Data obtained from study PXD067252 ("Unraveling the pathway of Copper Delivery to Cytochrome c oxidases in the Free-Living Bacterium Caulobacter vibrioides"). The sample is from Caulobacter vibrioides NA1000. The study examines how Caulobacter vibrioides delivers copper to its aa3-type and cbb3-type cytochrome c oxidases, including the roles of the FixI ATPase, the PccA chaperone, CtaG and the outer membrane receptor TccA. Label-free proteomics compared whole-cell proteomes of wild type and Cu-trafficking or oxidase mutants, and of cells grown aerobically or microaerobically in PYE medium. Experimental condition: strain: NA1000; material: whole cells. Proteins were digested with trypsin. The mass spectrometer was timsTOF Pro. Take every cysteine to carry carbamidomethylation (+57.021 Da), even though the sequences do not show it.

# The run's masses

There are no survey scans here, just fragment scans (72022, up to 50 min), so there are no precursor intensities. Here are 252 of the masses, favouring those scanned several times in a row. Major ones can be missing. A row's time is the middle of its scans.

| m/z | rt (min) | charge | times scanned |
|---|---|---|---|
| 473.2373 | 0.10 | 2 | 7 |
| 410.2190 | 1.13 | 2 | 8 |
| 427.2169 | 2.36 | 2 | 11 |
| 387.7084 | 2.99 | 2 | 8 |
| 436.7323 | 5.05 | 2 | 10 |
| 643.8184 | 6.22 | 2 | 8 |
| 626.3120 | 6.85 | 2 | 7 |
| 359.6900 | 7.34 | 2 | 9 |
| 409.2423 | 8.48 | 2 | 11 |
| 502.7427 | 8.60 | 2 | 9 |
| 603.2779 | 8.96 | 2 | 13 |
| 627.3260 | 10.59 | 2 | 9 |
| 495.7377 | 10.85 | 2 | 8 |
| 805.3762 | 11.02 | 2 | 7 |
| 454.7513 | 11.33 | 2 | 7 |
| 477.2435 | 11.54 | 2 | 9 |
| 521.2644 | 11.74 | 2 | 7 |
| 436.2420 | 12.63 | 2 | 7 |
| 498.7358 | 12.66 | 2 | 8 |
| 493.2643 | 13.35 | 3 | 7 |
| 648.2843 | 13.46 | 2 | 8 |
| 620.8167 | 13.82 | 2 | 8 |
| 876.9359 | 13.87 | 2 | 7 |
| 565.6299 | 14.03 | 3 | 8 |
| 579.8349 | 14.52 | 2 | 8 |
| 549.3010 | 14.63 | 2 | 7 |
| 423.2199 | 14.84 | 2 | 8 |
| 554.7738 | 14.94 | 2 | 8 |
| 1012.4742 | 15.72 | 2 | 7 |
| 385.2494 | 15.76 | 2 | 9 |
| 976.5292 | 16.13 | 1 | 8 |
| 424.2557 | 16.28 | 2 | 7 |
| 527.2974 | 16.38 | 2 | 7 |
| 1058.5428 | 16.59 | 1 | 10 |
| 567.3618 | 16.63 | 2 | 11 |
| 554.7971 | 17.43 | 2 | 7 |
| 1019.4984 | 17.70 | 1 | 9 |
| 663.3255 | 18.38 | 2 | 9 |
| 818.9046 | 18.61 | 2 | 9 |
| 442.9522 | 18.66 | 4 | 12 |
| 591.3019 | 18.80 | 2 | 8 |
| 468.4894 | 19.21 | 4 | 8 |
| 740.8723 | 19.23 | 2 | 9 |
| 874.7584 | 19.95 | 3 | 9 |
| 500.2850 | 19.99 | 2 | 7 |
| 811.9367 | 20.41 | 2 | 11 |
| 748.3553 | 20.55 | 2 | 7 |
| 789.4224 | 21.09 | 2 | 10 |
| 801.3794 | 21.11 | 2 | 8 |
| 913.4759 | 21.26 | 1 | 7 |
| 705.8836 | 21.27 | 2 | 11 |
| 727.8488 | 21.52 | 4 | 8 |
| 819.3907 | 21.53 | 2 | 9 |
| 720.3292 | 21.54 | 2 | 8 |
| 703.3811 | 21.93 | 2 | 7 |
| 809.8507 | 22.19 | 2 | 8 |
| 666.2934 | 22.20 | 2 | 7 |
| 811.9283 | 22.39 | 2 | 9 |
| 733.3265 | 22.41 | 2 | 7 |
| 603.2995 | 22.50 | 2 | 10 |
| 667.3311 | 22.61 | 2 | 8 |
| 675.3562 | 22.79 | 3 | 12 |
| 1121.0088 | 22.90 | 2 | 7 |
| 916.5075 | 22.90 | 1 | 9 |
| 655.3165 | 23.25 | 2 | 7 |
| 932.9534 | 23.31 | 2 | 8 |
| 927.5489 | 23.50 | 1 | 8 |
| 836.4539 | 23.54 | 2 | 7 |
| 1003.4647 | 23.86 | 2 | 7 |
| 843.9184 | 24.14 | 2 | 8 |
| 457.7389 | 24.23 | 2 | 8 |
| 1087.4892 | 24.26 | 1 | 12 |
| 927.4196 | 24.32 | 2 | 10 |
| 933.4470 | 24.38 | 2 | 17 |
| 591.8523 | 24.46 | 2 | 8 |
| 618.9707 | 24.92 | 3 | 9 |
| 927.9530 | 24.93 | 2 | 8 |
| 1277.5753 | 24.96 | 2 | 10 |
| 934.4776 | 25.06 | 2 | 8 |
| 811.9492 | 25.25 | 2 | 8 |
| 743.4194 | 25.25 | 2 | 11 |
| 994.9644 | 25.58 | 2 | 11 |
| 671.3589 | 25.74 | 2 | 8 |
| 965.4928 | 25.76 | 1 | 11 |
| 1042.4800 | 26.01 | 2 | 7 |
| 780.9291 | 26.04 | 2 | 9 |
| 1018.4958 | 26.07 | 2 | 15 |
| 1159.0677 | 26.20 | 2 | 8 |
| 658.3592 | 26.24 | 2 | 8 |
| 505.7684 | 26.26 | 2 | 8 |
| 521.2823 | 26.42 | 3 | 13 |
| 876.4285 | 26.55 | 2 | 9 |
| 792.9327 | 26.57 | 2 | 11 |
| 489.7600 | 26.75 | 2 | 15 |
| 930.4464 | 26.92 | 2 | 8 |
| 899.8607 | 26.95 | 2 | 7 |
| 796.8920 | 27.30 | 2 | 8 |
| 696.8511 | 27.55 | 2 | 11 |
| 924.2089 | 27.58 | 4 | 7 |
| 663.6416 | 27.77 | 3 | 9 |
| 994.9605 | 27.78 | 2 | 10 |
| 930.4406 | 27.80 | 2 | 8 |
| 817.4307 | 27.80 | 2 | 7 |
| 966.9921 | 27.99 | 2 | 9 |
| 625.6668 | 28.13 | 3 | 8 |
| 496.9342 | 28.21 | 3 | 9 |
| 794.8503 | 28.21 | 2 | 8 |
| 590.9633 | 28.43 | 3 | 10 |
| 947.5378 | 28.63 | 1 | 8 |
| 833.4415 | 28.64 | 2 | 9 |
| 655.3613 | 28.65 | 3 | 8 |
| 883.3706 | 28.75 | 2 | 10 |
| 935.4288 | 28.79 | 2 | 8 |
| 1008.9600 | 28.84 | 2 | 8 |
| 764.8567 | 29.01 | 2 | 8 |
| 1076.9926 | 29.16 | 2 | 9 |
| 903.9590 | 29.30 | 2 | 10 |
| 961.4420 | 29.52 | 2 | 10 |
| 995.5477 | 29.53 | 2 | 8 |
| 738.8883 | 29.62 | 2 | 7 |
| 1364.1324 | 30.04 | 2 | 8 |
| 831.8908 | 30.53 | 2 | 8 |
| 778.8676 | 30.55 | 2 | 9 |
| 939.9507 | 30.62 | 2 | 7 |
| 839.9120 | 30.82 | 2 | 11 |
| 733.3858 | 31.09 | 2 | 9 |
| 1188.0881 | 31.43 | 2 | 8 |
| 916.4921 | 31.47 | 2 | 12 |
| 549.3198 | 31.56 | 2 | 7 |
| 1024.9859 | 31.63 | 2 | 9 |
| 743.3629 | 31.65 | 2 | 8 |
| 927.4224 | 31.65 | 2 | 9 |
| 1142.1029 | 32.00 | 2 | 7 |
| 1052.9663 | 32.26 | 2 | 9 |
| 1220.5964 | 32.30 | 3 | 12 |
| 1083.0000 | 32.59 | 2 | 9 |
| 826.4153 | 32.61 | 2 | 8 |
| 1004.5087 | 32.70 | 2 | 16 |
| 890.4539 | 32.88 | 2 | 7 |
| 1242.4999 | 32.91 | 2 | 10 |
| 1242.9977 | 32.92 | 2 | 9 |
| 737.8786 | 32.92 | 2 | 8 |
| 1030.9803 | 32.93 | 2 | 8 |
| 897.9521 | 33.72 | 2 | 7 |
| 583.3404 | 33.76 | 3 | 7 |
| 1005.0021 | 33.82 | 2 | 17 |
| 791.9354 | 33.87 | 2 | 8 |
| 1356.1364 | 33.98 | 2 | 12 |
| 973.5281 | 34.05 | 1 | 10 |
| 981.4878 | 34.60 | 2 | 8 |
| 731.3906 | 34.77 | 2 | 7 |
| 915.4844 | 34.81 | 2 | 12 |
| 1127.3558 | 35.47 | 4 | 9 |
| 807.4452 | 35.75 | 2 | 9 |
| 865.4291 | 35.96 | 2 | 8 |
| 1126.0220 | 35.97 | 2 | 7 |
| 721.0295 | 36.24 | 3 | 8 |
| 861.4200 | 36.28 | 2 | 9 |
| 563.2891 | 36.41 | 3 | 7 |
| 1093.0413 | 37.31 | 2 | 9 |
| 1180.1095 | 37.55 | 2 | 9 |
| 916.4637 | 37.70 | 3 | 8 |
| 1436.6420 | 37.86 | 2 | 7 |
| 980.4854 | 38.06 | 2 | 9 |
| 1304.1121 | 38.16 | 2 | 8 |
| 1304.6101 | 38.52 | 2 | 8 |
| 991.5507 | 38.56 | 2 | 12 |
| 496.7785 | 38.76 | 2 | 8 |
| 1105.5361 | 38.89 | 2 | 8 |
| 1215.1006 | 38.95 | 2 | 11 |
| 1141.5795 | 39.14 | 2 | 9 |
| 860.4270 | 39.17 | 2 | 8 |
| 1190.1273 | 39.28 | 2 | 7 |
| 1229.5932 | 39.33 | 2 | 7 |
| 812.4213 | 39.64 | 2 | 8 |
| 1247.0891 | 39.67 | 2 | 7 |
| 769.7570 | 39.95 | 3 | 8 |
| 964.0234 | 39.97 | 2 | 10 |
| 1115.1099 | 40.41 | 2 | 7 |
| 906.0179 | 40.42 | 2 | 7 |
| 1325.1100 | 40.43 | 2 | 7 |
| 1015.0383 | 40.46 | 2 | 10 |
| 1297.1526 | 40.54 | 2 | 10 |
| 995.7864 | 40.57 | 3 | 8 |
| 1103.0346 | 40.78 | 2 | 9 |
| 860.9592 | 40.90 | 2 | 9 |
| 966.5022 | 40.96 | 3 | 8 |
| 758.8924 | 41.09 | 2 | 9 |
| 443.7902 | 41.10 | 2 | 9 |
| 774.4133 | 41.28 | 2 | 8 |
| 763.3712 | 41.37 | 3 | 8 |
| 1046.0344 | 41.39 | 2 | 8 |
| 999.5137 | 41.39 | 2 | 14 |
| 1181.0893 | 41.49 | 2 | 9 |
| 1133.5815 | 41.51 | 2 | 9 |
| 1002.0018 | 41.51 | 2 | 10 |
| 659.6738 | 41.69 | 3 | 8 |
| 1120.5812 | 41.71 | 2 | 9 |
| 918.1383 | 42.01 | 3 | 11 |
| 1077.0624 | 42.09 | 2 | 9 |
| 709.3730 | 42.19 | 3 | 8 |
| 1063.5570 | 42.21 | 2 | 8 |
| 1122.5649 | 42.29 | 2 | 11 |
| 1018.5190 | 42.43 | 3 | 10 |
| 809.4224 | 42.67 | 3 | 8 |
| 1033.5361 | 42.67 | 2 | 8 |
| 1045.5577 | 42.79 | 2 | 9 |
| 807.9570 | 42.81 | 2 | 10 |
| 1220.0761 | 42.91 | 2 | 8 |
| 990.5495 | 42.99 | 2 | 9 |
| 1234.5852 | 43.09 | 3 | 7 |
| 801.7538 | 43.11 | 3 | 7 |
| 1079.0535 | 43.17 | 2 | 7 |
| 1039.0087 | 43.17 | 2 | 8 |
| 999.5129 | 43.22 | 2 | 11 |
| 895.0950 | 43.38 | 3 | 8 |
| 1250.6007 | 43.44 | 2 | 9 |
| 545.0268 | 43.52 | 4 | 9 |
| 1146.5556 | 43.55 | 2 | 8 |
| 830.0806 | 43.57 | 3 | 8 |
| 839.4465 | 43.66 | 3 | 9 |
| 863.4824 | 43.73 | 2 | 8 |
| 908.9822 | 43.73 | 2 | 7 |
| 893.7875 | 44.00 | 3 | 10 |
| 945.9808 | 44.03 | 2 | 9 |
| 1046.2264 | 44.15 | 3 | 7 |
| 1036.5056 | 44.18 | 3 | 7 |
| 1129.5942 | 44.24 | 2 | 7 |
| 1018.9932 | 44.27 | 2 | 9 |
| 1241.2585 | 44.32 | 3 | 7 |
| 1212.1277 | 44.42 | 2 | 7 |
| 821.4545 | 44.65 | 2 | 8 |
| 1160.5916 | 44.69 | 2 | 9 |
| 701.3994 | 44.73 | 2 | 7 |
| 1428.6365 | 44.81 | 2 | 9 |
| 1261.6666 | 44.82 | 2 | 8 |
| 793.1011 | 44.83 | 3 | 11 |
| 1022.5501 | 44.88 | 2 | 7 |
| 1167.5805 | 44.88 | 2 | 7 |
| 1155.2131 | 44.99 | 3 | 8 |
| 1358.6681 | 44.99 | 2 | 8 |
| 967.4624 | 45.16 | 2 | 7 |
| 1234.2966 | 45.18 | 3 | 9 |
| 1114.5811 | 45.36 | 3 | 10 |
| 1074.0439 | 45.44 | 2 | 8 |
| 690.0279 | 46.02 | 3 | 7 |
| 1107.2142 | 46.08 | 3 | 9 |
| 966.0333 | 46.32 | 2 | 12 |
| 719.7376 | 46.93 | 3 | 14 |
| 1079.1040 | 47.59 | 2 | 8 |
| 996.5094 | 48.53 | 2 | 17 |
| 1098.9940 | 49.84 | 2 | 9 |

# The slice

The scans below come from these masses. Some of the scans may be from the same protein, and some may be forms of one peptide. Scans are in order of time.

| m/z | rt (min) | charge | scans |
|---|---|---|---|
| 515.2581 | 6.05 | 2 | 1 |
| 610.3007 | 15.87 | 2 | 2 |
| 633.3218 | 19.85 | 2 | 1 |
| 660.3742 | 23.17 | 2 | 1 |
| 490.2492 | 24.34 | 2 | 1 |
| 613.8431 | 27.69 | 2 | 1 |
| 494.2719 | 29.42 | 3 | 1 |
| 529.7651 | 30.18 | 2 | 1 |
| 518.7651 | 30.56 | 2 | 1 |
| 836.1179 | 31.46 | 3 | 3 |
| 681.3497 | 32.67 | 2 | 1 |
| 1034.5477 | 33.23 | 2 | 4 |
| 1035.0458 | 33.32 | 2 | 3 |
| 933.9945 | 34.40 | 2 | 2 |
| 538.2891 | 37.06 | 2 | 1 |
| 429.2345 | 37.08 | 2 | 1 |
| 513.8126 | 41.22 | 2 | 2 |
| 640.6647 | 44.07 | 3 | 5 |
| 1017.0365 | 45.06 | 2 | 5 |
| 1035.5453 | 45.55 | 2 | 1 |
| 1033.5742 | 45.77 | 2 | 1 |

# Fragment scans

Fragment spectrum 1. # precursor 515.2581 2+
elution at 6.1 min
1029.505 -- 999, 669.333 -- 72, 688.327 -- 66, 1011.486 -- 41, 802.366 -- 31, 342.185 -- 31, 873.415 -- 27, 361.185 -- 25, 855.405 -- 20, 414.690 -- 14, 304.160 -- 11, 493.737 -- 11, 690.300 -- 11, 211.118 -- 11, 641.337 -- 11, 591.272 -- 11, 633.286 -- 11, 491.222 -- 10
Interpretation: ARNPTEGER
Estimated probability: 99%
From: Bifunctional uridylyltransferase/uridylyl-removing enzyme (glnD, B8GWX0)
Peak identities:
1029.505 prec
669.333 b6
688.327 y6
802.366 y7
342.185 b3
361.185 y3
855.405 b8
304.160 y2
211.118 b2-NH3
641.337 a6
591.272 y5

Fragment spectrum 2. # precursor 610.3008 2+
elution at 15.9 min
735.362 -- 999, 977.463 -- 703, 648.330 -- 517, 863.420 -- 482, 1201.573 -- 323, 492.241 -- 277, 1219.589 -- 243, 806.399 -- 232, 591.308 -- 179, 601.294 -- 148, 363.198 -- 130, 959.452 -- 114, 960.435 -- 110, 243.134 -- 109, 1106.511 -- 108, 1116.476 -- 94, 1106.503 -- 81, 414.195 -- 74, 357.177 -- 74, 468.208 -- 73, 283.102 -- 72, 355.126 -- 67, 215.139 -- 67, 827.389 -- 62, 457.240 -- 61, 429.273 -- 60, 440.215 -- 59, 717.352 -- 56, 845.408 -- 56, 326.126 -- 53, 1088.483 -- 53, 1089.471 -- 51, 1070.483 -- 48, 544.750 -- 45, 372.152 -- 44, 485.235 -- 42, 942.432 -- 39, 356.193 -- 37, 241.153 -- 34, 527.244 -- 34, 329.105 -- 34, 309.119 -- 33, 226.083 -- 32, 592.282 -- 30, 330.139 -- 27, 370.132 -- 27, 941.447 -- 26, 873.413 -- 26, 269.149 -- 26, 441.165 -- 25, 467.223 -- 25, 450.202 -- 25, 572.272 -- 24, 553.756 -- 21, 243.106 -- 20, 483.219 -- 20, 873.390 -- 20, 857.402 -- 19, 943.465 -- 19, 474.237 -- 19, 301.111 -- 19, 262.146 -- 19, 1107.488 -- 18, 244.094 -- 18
Interpretation: LENGASGVETSR
Estimated probability: 99%
From: Bifunctional uridylyltransferase/uridylyl-removing enzyme (glnD, B8GWX0)
Peak identities:
735.362 y7
977.463 y10
648.330 y6
863.420 y9
492.241 y4
1219.589 prec
806.399 y8
591.308 y5
601.294 prec-H2O 2+
363.198 y3
959.452 y10-H2O
960.435 y10-NH3
243.134 b2
1106.503 y11
414.195 b4
357.177 b3
468.208 b5-NH3
283.102 internal ENG-H2O
215.139 a2
457.240 a5
717.352 y7-H2O
845.408 y9-H2O
1089.471 y11-NH3
544.750 y11-H2O 2+
372.152 internal ENGA
485.235 b5
226.083 internal EN-H2O
330.139 internal NGAS
467.223 b5-H2O
572.272 b6
553.756 y11 2+
857.402 b9
301.111 internal ENG
244.094 internal EN

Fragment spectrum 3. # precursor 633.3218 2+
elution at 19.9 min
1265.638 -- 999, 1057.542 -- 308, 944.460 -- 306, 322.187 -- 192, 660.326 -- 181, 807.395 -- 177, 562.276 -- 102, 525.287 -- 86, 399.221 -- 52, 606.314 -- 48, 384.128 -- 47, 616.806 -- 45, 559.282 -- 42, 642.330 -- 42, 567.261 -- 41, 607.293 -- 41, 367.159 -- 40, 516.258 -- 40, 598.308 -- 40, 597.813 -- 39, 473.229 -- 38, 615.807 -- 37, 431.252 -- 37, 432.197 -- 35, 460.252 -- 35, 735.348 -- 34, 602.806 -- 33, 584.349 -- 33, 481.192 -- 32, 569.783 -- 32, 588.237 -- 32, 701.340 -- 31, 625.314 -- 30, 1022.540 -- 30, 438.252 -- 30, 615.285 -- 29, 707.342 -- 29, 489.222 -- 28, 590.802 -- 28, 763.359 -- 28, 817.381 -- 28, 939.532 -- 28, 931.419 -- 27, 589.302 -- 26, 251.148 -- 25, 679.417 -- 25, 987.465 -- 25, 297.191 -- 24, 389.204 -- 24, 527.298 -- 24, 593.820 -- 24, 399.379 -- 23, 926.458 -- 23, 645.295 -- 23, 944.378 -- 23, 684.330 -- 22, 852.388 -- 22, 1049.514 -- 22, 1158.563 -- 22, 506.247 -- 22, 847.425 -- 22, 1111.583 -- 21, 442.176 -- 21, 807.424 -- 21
Interpretation: AHLHFTTGRPE
Estimated probability: 99%
From: Bifunctional uridylyltransferase/uridylyl-removing enzyme (glnD, B8GWX0)
Peak identities:
1265.638 prec
1057.542 y9
944.460 y8
322.187 b3
660.326 y6
807.395 y7
606.314 b5
559.282 y5
926.458 y8-H2O
847.425 b8-H2O

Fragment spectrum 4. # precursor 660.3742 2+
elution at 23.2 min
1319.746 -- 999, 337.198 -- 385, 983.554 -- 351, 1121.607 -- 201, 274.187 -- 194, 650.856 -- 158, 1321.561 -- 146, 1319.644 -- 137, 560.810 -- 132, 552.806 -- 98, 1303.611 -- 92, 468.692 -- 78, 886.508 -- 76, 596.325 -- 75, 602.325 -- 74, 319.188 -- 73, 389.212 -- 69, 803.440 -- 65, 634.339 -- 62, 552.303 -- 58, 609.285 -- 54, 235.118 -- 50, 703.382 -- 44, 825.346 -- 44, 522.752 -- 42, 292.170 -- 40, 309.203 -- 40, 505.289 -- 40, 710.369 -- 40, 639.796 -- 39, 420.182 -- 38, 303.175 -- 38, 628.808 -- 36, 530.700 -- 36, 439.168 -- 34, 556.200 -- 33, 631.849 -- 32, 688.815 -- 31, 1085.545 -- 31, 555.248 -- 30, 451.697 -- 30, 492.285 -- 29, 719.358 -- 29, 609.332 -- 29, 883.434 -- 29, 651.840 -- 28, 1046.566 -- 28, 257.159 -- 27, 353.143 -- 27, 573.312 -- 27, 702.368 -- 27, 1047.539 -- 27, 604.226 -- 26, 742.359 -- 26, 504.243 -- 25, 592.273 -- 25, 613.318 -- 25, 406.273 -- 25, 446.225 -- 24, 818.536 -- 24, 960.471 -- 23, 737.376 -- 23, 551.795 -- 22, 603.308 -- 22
Interpretation: KAHPALVVDDVR
Estimated probability: 99%
From: Glyoxalase family protein (CCNA_03057, A0A0H3CDT9)
Peak identities:
1319.746 prec
337.198 b3
983.554 y9
274.187 y2
560.810 y10 2+
886.508 y8
596.325 y11 2+
319.188 b3-H2O
389.212 y3
552.303 y10-NH3 2+
309.203 a3
505.289 b5
492.285 y9 2+
1046.566 b10
257.159 y2-NH3
573.312 b11 2+
702.368 y6
504.243 y4
551.795 y10-H2O 2+
603.308 y5

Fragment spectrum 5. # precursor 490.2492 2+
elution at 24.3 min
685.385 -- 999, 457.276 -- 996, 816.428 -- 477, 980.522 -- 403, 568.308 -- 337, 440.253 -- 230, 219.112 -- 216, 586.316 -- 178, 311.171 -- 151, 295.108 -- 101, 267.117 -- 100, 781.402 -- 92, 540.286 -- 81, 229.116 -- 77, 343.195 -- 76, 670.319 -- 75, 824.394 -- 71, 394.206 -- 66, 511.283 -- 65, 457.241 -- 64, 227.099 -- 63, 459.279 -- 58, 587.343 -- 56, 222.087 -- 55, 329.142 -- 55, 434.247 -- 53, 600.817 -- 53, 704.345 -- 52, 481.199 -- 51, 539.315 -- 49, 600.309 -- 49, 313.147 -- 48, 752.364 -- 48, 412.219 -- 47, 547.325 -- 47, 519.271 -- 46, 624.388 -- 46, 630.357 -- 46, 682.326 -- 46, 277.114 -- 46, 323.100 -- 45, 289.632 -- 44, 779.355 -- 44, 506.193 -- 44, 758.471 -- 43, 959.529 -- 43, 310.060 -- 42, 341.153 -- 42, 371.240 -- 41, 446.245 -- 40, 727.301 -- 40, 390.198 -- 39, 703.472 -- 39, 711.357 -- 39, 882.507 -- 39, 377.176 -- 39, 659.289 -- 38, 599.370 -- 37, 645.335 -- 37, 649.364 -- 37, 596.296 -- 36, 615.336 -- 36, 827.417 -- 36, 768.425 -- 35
Interpretation: YMVEPNVK
Estimated probability: 99%
From: Bifunctional uridylyltransferase/uridylyl-removing enzyme (glnD, B8GWX0)
Peak identities:
685.385 y6
457.276 y4
816.428 y7
568.308 y5-H2O
440.253 y4-NH3
586.316 y5
311.171 internal PNV
295.108 b2
267.117 a2
229.116 internal VE
343.195 y6 2+

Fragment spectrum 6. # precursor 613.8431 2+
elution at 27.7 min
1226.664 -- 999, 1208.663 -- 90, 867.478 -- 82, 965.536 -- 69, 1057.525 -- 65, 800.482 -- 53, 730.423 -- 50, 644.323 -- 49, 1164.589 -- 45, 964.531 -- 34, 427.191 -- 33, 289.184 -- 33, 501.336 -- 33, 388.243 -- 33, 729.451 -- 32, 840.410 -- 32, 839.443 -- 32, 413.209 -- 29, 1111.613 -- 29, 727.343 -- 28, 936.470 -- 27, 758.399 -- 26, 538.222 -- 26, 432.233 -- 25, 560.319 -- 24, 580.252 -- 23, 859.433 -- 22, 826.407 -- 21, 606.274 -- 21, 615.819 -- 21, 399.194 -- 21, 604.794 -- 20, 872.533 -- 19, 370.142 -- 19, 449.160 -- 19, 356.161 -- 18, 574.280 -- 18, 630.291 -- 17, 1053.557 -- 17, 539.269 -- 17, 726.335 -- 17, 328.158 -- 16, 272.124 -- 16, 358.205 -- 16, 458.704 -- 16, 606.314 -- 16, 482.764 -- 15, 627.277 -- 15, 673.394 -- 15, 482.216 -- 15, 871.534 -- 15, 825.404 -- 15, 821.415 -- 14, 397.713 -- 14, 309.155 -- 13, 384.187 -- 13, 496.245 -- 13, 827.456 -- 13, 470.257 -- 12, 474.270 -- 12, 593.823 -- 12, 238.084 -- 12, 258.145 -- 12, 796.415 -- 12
Interpretation: PGSNAAEVVIAAK
Estimated probability: 85%
From: Bifunctional uridylyltransferase/uridylyl-removing enzyme (glnD, B8GWX0)
Peak identities:
1226.664 prec
800.482 y8
427.191 b5
289.184 y3
501.336 y5
729.451 y7
1111.613 y12-H2O
399.194 a5
356.161 b4
726.335 b8
328.158 a4
627.277 b7
871.534 y9
825.404 b9

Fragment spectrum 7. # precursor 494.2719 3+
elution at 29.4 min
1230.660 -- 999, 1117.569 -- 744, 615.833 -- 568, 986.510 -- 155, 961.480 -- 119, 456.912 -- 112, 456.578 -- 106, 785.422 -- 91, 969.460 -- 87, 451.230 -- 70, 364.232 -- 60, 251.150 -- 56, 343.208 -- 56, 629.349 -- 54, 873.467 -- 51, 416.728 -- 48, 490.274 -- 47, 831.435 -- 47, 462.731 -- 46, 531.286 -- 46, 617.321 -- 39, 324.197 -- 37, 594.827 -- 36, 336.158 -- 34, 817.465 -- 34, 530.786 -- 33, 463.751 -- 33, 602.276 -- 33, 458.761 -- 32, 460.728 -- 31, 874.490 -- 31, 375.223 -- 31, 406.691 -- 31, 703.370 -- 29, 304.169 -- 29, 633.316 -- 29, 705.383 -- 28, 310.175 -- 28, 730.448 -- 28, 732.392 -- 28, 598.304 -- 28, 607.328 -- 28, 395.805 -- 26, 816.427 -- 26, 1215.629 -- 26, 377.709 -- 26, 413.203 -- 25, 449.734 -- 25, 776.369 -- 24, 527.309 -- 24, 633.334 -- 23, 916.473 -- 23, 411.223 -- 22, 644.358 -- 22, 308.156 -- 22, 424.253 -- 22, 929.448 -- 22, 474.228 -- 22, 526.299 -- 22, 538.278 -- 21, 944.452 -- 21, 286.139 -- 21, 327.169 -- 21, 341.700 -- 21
Interpretation: IHLGVEGEFRPAR
Estimated probability: 99%
From: Glyoxalase family protein (CCNA_03057, A0A0H3CDT9)
Peak identities:
1230.660 y11
1117.569 y10
615.833 y11 2+
961.480 y8
456.912 y12 3+ iso1
456.578 y12 3+
364.232 b3
251.150 b2
343.208 y3
629.349 y5-NH3
416.728 y7 2+
530.786 y9 2+
607.328 y11-NH3 2+
944.452 y8-NH3
286.139 internal GVE

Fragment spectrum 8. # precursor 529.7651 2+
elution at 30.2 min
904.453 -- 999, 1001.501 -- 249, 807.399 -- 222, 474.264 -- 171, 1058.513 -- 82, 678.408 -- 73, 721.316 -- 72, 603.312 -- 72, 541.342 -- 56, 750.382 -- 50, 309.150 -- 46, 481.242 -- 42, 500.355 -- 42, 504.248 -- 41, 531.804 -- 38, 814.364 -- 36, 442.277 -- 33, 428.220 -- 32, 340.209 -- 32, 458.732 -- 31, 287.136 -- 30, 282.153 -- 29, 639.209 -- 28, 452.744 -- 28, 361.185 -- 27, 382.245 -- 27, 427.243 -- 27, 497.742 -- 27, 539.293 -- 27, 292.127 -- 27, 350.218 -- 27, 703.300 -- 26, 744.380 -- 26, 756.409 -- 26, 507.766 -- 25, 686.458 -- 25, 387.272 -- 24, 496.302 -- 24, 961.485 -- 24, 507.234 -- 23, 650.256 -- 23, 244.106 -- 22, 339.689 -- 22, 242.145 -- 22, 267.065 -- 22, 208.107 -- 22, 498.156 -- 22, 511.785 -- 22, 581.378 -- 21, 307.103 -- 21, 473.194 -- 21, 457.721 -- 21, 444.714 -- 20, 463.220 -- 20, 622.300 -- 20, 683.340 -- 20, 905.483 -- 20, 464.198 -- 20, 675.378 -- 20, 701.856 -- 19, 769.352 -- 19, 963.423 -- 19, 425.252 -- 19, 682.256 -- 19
Interpretation: GPPGFEGLER
Estimated probability: 99%
From: YicC-family protein (CCNA_01752, A0A0H3C858)
Peak identities:
904.453 y8
1001.501 y9
807.399 y7
474.264 y4
603.312 y5
750.382 y6
309.150 b4
287.136 y2-NH3

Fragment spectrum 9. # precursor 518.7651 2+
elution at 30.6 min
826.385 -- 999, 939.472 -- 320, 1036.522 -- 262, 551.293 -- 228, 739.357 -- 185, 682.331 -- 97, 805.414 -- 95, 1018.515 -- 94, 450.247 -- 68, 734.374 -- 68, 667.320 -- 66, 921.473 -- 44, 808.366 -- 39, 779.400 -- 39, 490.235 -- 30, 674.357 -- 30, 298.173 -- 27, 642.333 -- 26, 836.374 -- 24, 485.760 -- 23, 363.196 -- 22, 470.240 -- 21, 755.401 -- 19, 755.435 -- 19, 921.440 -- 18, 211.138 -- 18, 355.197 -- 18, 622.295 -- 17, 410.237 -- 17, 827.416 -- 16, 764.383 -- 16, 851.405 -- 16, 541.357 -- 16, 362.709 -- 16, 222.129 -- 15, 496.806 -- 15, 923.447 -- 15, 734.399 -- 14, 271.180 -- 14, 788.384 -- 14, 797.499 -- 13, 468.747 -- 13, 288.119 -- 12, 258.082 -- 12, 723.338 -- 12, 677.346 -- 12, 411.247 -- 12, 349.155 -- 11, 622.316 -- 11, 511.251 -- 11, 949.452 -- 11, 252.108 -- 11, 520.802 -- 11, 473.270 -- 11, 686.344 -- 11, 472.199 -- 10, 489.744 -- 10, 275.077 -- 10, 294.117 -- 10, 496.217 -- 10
Interpretation: PLSGMTGFAR
Estimated probability: 99%
From: YicC-family protein (CCNA_01752, A0A0H3C858)
Peak identities:
826.385 y8
939.472 y9
1036.522 prec
551.293 y5
739.357 y7
682.331 y6
450.247 y4
808.366 y8-H2O
298.173 b3
470.240 y9 2+
355.197 b4

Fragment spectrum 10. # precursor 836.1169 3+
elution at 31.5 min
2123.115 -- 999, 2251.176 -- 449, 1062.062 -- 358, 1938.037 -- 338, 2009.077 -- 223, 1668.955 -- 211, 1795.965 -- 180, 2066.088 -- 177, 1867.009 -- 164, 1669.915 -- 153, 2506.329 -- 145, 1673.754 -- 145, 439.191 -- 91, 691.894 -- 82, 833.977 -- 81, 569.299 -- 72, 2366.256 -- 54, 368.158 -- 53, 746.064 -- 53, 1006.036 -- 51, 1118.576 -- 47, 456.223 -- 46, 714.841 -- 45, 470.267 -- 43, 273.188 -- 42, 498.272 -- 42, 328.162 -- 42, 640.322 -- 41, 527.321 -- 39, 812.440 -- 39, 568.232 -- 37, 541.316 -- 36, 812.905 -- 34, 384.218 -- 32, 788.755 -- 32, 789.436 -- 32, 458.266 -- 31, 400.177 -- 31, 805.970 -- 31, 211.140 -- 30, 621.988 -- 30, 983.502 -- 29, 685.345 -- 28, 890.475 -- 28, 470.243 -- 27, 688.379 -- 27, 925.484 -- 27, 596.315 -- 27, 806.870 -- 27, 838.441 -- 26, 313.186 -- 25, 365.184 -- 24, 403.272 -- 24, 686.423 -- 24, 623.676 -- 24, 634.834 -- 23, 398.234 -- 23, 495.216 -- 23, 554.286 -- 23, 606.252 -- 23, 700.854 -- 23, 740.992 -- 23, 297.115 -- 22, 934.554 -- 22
Interpretation: AAIQGGAAAEGQVRPGSNAAEVVIAAK
Estimated probability: 90%
From: Bifunctional uridylyltransferase/uridylyl-removing enzyme (glnD, B8GWX0)
Peak identities:
2123.115 y23
2251.176 y24
1062.062 y23 2+
1938.037 y20
2009.077 y21
1795.965 y18
2066.088 y22
1867.009 y19
2506.329 prec
691.894 y14 2+
833.977 y17 2+
569.299 b7
498.272 b6
812.440 y26 3+
384.218 b4
788.755 y25 3+
925.484 y19-NH3 2+
313.186 internal AIQ

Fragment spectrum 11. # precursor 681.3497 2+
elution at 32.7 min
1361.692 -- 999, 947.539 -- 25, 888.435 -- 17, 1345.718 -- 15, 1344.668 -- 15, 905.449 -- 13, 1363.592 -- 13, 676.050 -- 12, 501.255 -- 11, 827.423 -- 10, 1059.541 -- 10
Interpretation: FRGPPGFEGLER
Estimated probability: 60%
From: YicC-family protein (CCNA_01752, A0A0H3C858), if the peptide is right
Peak identities:
1361.692 prec
888.435 b8
501.255 y9 2+

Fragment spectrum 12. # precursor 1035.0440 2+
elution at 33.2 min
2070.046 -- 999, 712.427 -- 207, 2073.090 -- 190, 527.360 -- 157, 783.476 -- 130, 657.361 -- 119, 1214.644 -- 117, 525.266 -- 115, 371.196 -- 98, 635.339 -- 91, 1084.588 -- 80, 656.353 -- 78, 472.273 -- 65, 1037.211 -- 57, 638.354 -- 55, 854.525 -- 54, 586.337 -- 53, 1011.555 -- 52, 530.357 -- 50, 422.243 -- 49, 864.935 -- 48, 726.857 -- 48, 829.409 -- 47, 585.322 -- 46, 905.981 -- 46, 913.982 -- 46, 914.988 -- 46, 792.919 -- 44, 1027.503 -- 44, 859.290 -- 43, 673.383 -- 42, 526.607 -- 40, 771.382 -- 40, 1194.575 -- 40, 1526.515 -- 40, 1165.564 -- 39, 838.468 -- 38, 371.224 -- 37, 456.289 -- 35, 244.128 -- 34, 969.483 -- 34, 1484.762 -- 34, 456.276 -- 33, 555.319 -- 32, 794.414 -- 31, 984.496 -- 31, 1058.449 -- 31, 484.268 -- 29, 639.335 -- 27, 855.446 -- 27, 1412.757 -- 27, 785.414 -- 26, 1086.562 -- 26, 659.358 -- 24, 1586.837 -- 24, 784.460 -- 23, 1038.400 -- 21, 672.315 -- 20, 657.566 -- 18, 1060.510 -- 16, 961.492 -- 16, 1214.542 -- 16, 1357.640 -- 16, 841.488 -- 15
Interpretation: IEQLTAQ(+0.98)AETEAAGQPAVIK
Estimated probability: 45%
Not ruled out: IEQLTAQAETEAAGQPAVIK at M+1 (35%)
From: YicC-family protein (CCNA_01752, A0A0H3C858)
Peak identities for the leading candidate:
712.427 y7
527.360 y5
783.476 y8
371.196 b3
1084.588 y11
656.353 b6
638.354 b6-H2O
854.525 y9
585.322 b5
913.982 y18 2+
969.483 y19-H2O 2+
1484.762 y15
484.268 b4
639.335 b6-NH3
785.414 b7
1357.640 b13

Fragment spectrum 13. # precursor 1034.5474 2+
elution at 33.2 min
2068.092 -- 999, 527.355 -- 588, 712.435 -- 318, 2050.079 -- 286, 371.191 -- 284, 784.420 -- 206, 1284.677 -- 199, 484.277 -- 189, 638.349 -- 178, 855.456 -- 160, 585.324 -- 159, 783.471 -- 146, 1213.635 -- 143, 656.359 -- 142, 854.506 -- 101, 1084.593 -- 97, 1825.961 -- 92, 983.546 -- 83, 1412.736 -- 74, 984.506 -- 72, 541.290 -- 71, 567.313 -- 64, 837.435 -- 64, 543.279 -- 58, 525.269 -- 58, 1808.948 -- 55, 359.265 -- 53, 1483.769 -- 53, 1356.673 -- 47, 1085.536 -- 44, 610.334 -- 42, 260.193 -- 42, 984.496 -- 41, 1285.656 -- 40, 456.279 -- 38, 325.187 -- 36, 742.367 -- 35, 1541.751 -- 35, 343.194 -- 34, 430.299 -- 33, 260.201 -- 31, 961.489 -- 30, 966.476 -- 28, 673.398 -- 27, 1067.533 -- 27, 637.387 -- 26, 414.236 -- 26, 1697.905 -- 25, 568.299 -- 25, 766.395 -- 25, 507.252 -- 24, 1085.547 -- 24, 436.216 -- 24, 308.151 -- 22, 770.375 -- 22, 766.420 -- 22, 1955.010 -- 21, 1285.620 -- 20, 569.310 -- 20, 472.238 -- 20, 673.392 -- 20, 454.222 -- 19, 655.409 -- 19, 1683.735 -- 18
Interpretation: IEQLTAQAETEAAGQPAVIK
Estimated probability: 99%
From: YicC-family protein (CCNA_01752, A0A0H3C858)
Peak identities:
2068.092 prec
527.355 y5
712.435 y7
371.191 b3
784.420 b7
1284.677 y13
484.277 b4
638.349 b6-H2O
855.456 b8
585.324 b5
783.471 y8
1213.635 y12
656.359 b6
854.506 y9
1084.593 y11
1825.961 y18
983.546 y10
1412.736 y14
567.313 b5-H2O
837.435 b8-H2O
1808.948 y18-NH3
359.265 y3
1483.769 y15
1356.673 b13
260.193 y2
984.496 b9
456.279 a4
1541.751 b15
343.194 a3
430.299 y4
966.476 b9-H2O
1067.533 b10-H2O
414.236 internal QLTA
1697.905 y17
568.299 b5-NH3
1085.547 b10
1955.010 y19
1285.620 b12
472.238 internal EQLT
655.409 y6

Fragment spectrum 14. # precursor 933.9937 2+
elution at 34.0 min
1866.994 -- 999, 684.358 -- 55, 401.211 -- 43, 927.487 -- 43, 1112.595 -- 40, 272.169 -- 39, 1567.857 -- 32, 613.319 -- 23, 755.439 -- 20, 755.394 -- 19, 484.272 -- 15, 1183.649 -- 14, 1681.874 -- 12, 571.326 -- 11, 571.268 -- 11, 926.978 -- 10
Interpretation: LADALEAAGKGDALAVEPR
Estimated probability: 99%
From: Bifunctional uridylyltransferase/uridylyl-removing enzyme (glnD, B8GWX0)
Peak identities:
1866.994 prec
684.358 b7
401.211 y3
927.487 y9
1112.595 y11
272.169 y2
1567.857 y16
613.319 b6
755.439 y7
755.394 b8
484.272 b5
1183.649 y12
571.326 y5

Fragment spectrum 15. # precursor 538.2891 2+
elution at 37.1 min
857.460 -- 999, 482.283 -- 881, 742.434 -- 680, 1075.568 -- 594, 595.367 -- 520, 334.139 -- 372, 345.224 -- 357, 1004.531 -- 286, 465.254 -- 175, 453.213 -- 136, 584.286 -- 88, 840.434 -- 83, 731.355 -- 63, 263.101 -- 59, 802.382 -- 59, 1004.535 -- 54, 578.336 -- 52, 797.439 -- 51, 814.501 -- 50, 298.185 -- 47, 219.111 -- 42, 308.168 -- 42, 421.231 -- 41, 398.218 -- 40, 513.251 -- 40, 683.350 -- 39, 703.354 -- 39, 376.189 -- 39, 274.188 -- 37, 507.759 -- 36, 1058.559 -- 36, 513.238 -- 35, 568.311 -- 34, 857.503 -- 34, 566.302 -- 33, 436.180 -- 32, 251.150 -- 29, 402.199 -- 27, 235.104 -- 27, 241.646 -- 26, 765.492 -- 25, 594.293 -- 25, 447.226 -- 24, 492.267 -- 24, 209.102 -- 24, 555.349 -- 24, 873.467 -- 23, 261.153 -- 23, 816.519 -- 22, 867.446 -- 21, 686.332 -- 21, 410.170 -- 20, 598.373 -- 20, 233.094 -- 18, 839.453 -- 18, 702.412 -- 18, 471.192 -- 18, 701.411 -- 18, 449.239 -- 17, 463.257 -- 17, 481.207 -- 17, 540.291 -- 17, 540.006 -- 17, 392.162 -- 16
Interpretation: AFDFLHAVR
Estimated probability: 99%
From: Bifunctional uridylyltransferase/uridylyl-removing enzyme (glnD, B8GWX0)
Peak identities:
857.460 y7
482.283 y4
742.434 y6
1075.568 prec
595.367 y5
334.139 b3
345.224 y3
1004.531 y8
465.254 y4-NH3
453.213 a4
840.434 y7-NH3
731.355 b6
263.101 internal FD
802.382 b7
578.336 y5-NH3
298.185 y5 2+
219.111 b2
398.218 internal FLH
703.354 a6
376.189 internal DFL
274.188 y2
251.150 internal LH
241.646 y4 2+
594.293 b5
209.102 internal HA
410.170 internal FDF
839.453 y7-H2O
481.207 b4

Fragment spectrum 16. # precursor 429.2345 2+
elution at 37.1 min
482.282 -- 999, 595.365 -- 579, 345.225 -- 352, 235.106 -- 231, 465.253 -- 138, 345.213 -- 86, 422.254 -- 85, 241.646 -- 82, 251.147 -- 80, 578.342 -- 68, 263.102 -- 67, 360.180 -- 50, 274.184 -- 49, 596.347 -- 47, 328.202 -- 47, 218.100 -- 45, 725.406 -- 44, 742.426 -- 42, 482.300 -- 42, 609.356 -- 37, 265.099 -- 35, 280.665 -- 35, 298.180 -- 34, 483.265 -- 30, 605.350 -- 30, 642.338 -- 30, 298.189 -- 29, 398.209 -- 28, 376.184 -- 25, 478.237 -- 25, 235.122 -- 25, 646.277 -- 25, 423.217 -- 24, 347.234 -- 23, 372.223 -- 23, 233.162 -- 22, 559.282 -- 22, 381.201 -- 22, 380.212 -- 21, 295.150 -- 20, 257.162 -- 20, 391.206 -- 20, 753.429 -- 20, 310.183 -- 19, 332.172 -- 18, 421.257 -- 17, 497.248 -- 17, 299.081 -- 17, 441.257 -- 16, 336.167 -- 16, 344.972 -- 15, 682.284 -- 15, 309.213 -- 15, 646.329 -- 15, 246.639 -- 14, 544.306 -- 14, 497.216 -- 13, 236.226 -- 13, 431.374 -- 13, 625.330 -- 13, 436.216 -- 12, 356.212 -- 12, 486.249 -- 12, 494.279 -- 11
Relative to scan 15, this peptide measures about 218.11 Da lighter. Shared peaks include that scan's y2, y3, y4, y4 2+, y5, y5 2+ and y6. Shifted by that mass: that scan's b4 to 263.102 (b2 here), b5 to 376.184 (b3 here).
Interpretation: DFLHAVR
Estimated probability: 95%
From: Bifunctional uridylyltransferase/uridylyl-removing enzyme (glnD, B8GWX0)
Peak identities:
482.282 y4
595.365 y5
345.225 y3
235.106 a2
465.253 y4-NH3
241.646 y4 2+
251.147 internal LH
578.342 y5-NH3
263.102 b2
274.184 y2
328.202 y3-NH3
725.406 y6-NH3
742.426 y6
298.189 y5 2+
376.184 b3
257.162 y2-NH3
421.257 internal LHAV

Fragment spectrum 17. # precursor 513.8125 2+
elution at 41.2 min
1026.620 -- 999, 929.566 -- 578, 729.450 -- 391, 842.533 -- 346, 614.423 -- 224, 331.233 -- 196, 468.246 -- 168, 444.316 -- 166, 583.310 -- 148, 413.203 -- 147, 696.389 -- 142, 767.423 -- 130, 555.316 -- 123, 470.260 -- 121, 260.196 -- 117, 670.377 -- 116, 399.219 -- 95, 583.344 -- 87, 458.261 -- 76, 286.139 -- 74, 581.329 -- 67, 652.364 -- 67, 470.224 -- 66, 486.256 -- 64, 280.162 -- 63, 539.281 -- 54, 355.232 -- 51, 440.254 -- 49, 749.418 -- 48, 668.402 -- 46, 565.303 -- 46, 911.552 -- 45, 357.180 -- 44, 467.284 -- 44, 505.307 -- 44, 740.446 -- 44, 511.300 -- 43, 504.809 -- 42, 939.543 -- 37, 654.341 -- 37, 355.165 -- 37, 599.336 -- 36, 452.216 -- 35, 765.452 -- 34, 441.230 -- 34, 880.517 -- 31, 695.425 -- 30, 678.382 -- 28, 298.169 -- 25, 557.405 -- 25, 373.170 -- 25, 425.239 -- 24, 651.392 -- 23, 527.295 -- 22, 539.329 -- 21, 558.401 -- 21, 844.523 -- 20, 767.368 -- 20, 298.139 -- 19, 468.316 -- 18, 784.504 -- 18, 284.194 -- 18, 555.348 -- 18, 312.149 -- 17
Interpretation: PSLDGLLALK
Estimated probability: 99%
From: YicC-family protein (CCNA_01752, A0A0H3C858)
Peak identities:
1026.620 prec
929.566 y9
729.450 y7
842.533 y8
614.423 y6
331.233 y3
444.316 y4
583.310 b6
413.203 b4
696.389 b7
767.423 b8
555.316 a6
260.196 y2
286.139 internal LDG
470.224 b5
280.162 b3-H2O
355.232 internal GLLA
749.418 b8-H2O
668.402 a7
565.303 b6-H2O
911.552 y9-H2O
505.307 prec-NH3 2+
504.809 prec-H2O 2+
452.216 b5-H2O
880.517 b9
678.382 b7-H2O
557.405 y5
373.170 internal SLDG

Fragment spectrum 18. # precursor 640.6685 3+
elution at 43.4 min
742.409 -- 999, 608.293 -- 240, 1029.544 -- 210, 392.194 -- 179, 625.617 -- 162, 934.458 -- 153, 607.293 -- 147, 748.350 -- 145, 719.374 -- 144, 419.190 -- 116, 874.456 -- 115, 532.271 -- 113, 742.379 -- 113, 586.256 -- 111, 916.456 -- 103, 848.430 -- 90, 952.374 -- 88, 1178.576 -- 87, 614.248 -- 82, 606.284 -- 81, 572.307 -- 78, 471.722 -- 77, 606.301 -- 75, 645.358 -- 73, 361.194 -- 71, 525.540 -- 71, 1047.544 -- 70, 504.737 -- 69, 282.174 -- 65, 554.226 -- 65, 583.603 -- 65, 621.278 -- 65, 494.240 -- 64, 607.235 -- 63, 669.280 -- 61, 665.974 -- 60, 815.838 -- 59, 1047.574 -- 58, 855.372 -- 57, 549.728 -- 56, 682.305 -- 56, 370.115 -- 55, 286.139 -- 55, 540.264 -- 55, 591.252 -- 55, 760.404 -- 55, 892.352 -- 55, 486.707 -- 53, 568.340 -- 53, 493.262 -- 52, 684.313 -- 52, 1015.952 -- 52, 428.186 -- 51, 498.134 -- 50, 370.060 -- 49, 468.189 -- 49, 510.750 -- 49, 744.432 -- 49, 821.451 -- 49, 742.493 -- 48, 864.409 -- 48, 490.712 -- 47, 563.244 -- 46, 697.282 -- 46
Interpretation: VDDHPLAVSIMPLIEDR
Estimated probability: 90%
From: Bifunctional uridylyltransferase/uridylyl-removing enzyme (glnD, B8GWX0)
Peak identities:
742.409 y6
1029.544 b10-H2O
934.458 b9
748.350 b7
419.190 y3
532.271 y4
916.456 b9-H2O
1178.576 b11
645.358 y5
1047.544 b10

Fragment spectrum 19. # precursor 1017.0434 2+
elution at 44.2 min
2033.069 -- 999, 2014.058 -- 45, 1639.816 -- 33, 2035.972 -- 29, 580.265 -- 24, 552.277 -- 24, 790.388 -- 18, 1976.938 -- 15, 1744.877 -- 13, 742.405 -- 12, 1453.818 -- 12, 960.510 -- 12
Interpretation: LVDDHPLAVSIMPLIEDR
Estimated probability: 60%
From: Bifunctional uridylyltransferase/uridylyl-removing enzyme (glnD, B8GWX0), if the peptide is right
Peak identities:
2033.069 prec
580.265 b5
552.277 a5
742.405 y6
1453.818 y13
960.510 b9

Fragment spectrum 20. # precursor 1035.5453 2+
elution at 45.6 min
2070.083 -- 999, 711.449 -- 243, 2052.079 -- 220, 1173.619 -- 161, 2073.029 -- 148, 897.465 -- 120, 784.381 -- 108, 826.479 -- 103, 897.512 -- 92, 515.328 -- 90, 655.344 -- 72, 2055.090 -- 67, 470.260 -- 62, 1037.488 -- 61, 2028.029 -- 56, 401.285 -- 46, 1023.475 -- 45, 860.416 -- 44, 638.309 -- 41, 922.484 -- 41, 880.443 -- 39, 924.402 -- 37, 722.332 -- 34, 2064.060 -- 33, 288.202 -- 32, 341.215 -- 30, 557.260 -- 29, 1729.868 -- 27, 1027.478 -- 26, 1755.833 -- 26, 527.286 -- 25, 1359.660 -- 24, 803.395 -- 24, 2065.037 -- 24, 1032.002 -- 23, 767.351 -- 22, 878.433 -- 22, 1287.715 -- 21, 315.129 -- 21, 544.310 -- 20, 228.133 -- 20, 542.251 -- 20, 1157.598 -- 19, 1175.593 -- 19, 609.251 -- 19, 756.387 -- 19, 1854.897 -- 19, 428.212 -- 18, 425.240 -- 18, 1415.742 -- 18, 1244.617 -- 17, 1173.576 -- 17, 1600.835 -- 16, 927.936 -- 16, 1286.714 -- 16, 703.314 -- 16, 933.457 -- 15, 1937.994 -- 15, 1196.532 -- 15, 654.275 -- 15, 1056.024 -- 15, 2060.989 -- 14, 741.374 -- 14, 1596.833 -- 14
Interpretation: LNIEGQEIFEADPVNLIR
Estimated probability: 99%
From: Bifunctional uridylyltransferase/uridylyl-removing enzyme (glnD, B8GWX0)
Peak identities:
2070.083 prec
711.449 y6
1173.619 y10
897.465 b8
784.381 b7
826.479 y7
897.512 y8
515.328 y4
655.344 b6
470.260 b4
401.285 y3
638.309 b6-NH3
880.443 b8-NH3
288.202 y2
341.215 b3
1729.868 y15
527.286 b5
1359.660 b12
767.351 b7-NH3
1287.715 y11 iso1
315.129 internal EGQ
228.133 b2
756.387 a7
428.212 internal IEGQ
1415.742 y12
1244.617 b11
1173.576 b10
1600.835 y14
1286.714 y11

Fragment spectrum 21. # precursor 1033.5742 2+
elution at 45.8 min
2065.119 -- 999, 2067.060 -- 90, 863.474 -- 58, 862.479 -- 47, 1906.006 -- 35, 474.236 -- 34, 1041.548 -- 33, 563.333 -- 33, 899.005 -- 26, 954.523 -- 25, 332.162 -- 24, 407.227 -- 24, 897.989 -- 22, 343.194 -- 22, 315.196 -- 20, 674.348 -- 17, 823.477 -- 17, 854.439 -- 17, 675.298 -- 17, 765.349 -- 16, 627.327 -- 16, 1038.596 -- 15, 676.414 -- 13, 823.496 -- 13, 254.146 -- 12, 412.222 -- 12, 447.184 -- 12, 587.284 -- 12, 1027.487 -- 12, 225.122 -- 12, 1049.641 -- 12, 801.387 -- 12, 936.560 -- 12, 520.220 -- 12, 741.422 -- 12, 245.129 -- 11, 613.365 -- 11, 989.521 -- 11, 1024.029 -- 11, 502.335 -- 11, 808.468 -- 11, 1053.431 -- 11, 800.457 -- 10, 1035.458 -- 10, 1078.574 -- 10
Interpretation: GTLAPFSDIDLLFLRPYK
Estimated probability: 90%
From: Bifunctional uridylyltransferase/uridylyl-removing enzyme (glnD, B8GWX0)
Peak identities:
862.479 y14 2+
563.333 y4
954.523 y16 2+
407.227 y3
897.989 y15 2+
343.194 b4
674.348 b7
823.477 y6
676.414 y5
254.146 b3-H2O
1049.641 y8
936.560 y7

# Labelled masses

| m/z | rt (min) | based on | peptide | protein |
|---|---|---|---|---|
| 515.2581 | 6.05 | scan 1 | ARNPTEGER | glnD |
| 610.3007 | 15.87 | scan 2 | LENGASGVETSR | glnD |
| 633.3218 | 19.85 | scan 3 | AHLHFTTGRPE | glnD |
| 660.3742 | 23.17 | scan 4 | KAHPALVVDDVR | Glyoxalase family protein (A0A0H3CDT9) |
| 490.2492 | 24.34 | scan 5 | YMVEPNVK | glnD |
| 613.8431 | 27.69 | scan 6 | PGSNAAEVVIAAK | glnD |
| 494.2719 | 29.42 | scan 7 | IHLGVEGEFRPAR | Glyoxalase family protein (A0A0H3CDT9) |
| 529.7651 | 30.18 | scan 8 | GPPGFEGLER | YicC-family protein (A0A0H3C858) |
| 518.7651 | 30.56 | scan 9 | PLSGMTGFAR | YicC-family protein (A0A0H3C858) |
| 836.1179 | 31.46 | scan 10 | AAIQGGAAAEGQVRPGSNAAEVVIAAK | glnD |
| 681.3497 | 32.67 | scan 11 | FRGPPGFEGLER (uncertain) | YicC-family protein (A0A0H3C858), if the peptide is right |
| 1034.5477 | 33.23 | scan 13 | IEQLTAQAETEAAGQPAVIK | YicC-family protein (A0A0H3C858) |
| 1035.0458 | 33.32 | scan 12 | IEQLTAQ(+0.98)AETEAAGQPAVIK (uncertain) | YicC-family protein (A0A0H3C858) |
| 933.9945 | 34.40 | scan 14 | LADALEAAGKGDALAVEPR | glnD |
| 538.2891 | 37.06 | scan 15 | AFDFLHAVR | glnD |
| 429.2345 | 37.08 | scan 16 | DFLHAVR | glnD |
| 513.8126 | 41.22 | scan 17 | PSLDGLLALK | YicC-family protein (A0A0H3C858) |
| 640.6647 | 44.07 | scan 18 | VDDHPLAVSIMPLIEDR | glnD |
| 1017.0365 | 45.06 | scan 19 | LVDDHPLAVSIMPLIEDR (uncertain) | glnD, if the peptide is right |
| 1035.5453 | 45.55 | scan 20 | LNIEGQEIFEADPVNLIR | glnD |
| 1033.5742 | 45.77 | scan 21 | GTLAPFSDIDLLFLRPYK | glnD |

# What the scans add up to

- Scans 1, 2, 3, 5, 6, 10, 14, 15, 16, 18, 20 and 21: 12 peptides of Bifunctional uridylyltransferase/uridylyl-removing enzyme (glnD, B8GWX0). These scans cover residues 60-71, 95-103, 115-132, 231-238, 283-302, 391-408, 516-532, 717-743 and 801-819 of its 940 residues. Scan 19 may belong here too.
- Scans 4 and 7: 2 peptides of Glyoxalase family protein (CCNA_03057, A0A0H3CDT9). These scans cover residues 55-79 of its 121 residues.
- Scans 8, 9, 12, 13 and 17: 4 peptides of YicC-family protein (CCNA_01752, A0A0H3C858). These scans cover residues 2-11, 39-48, 104-113 and 168-187 of its 293 residues. Scan 11 may belong here too.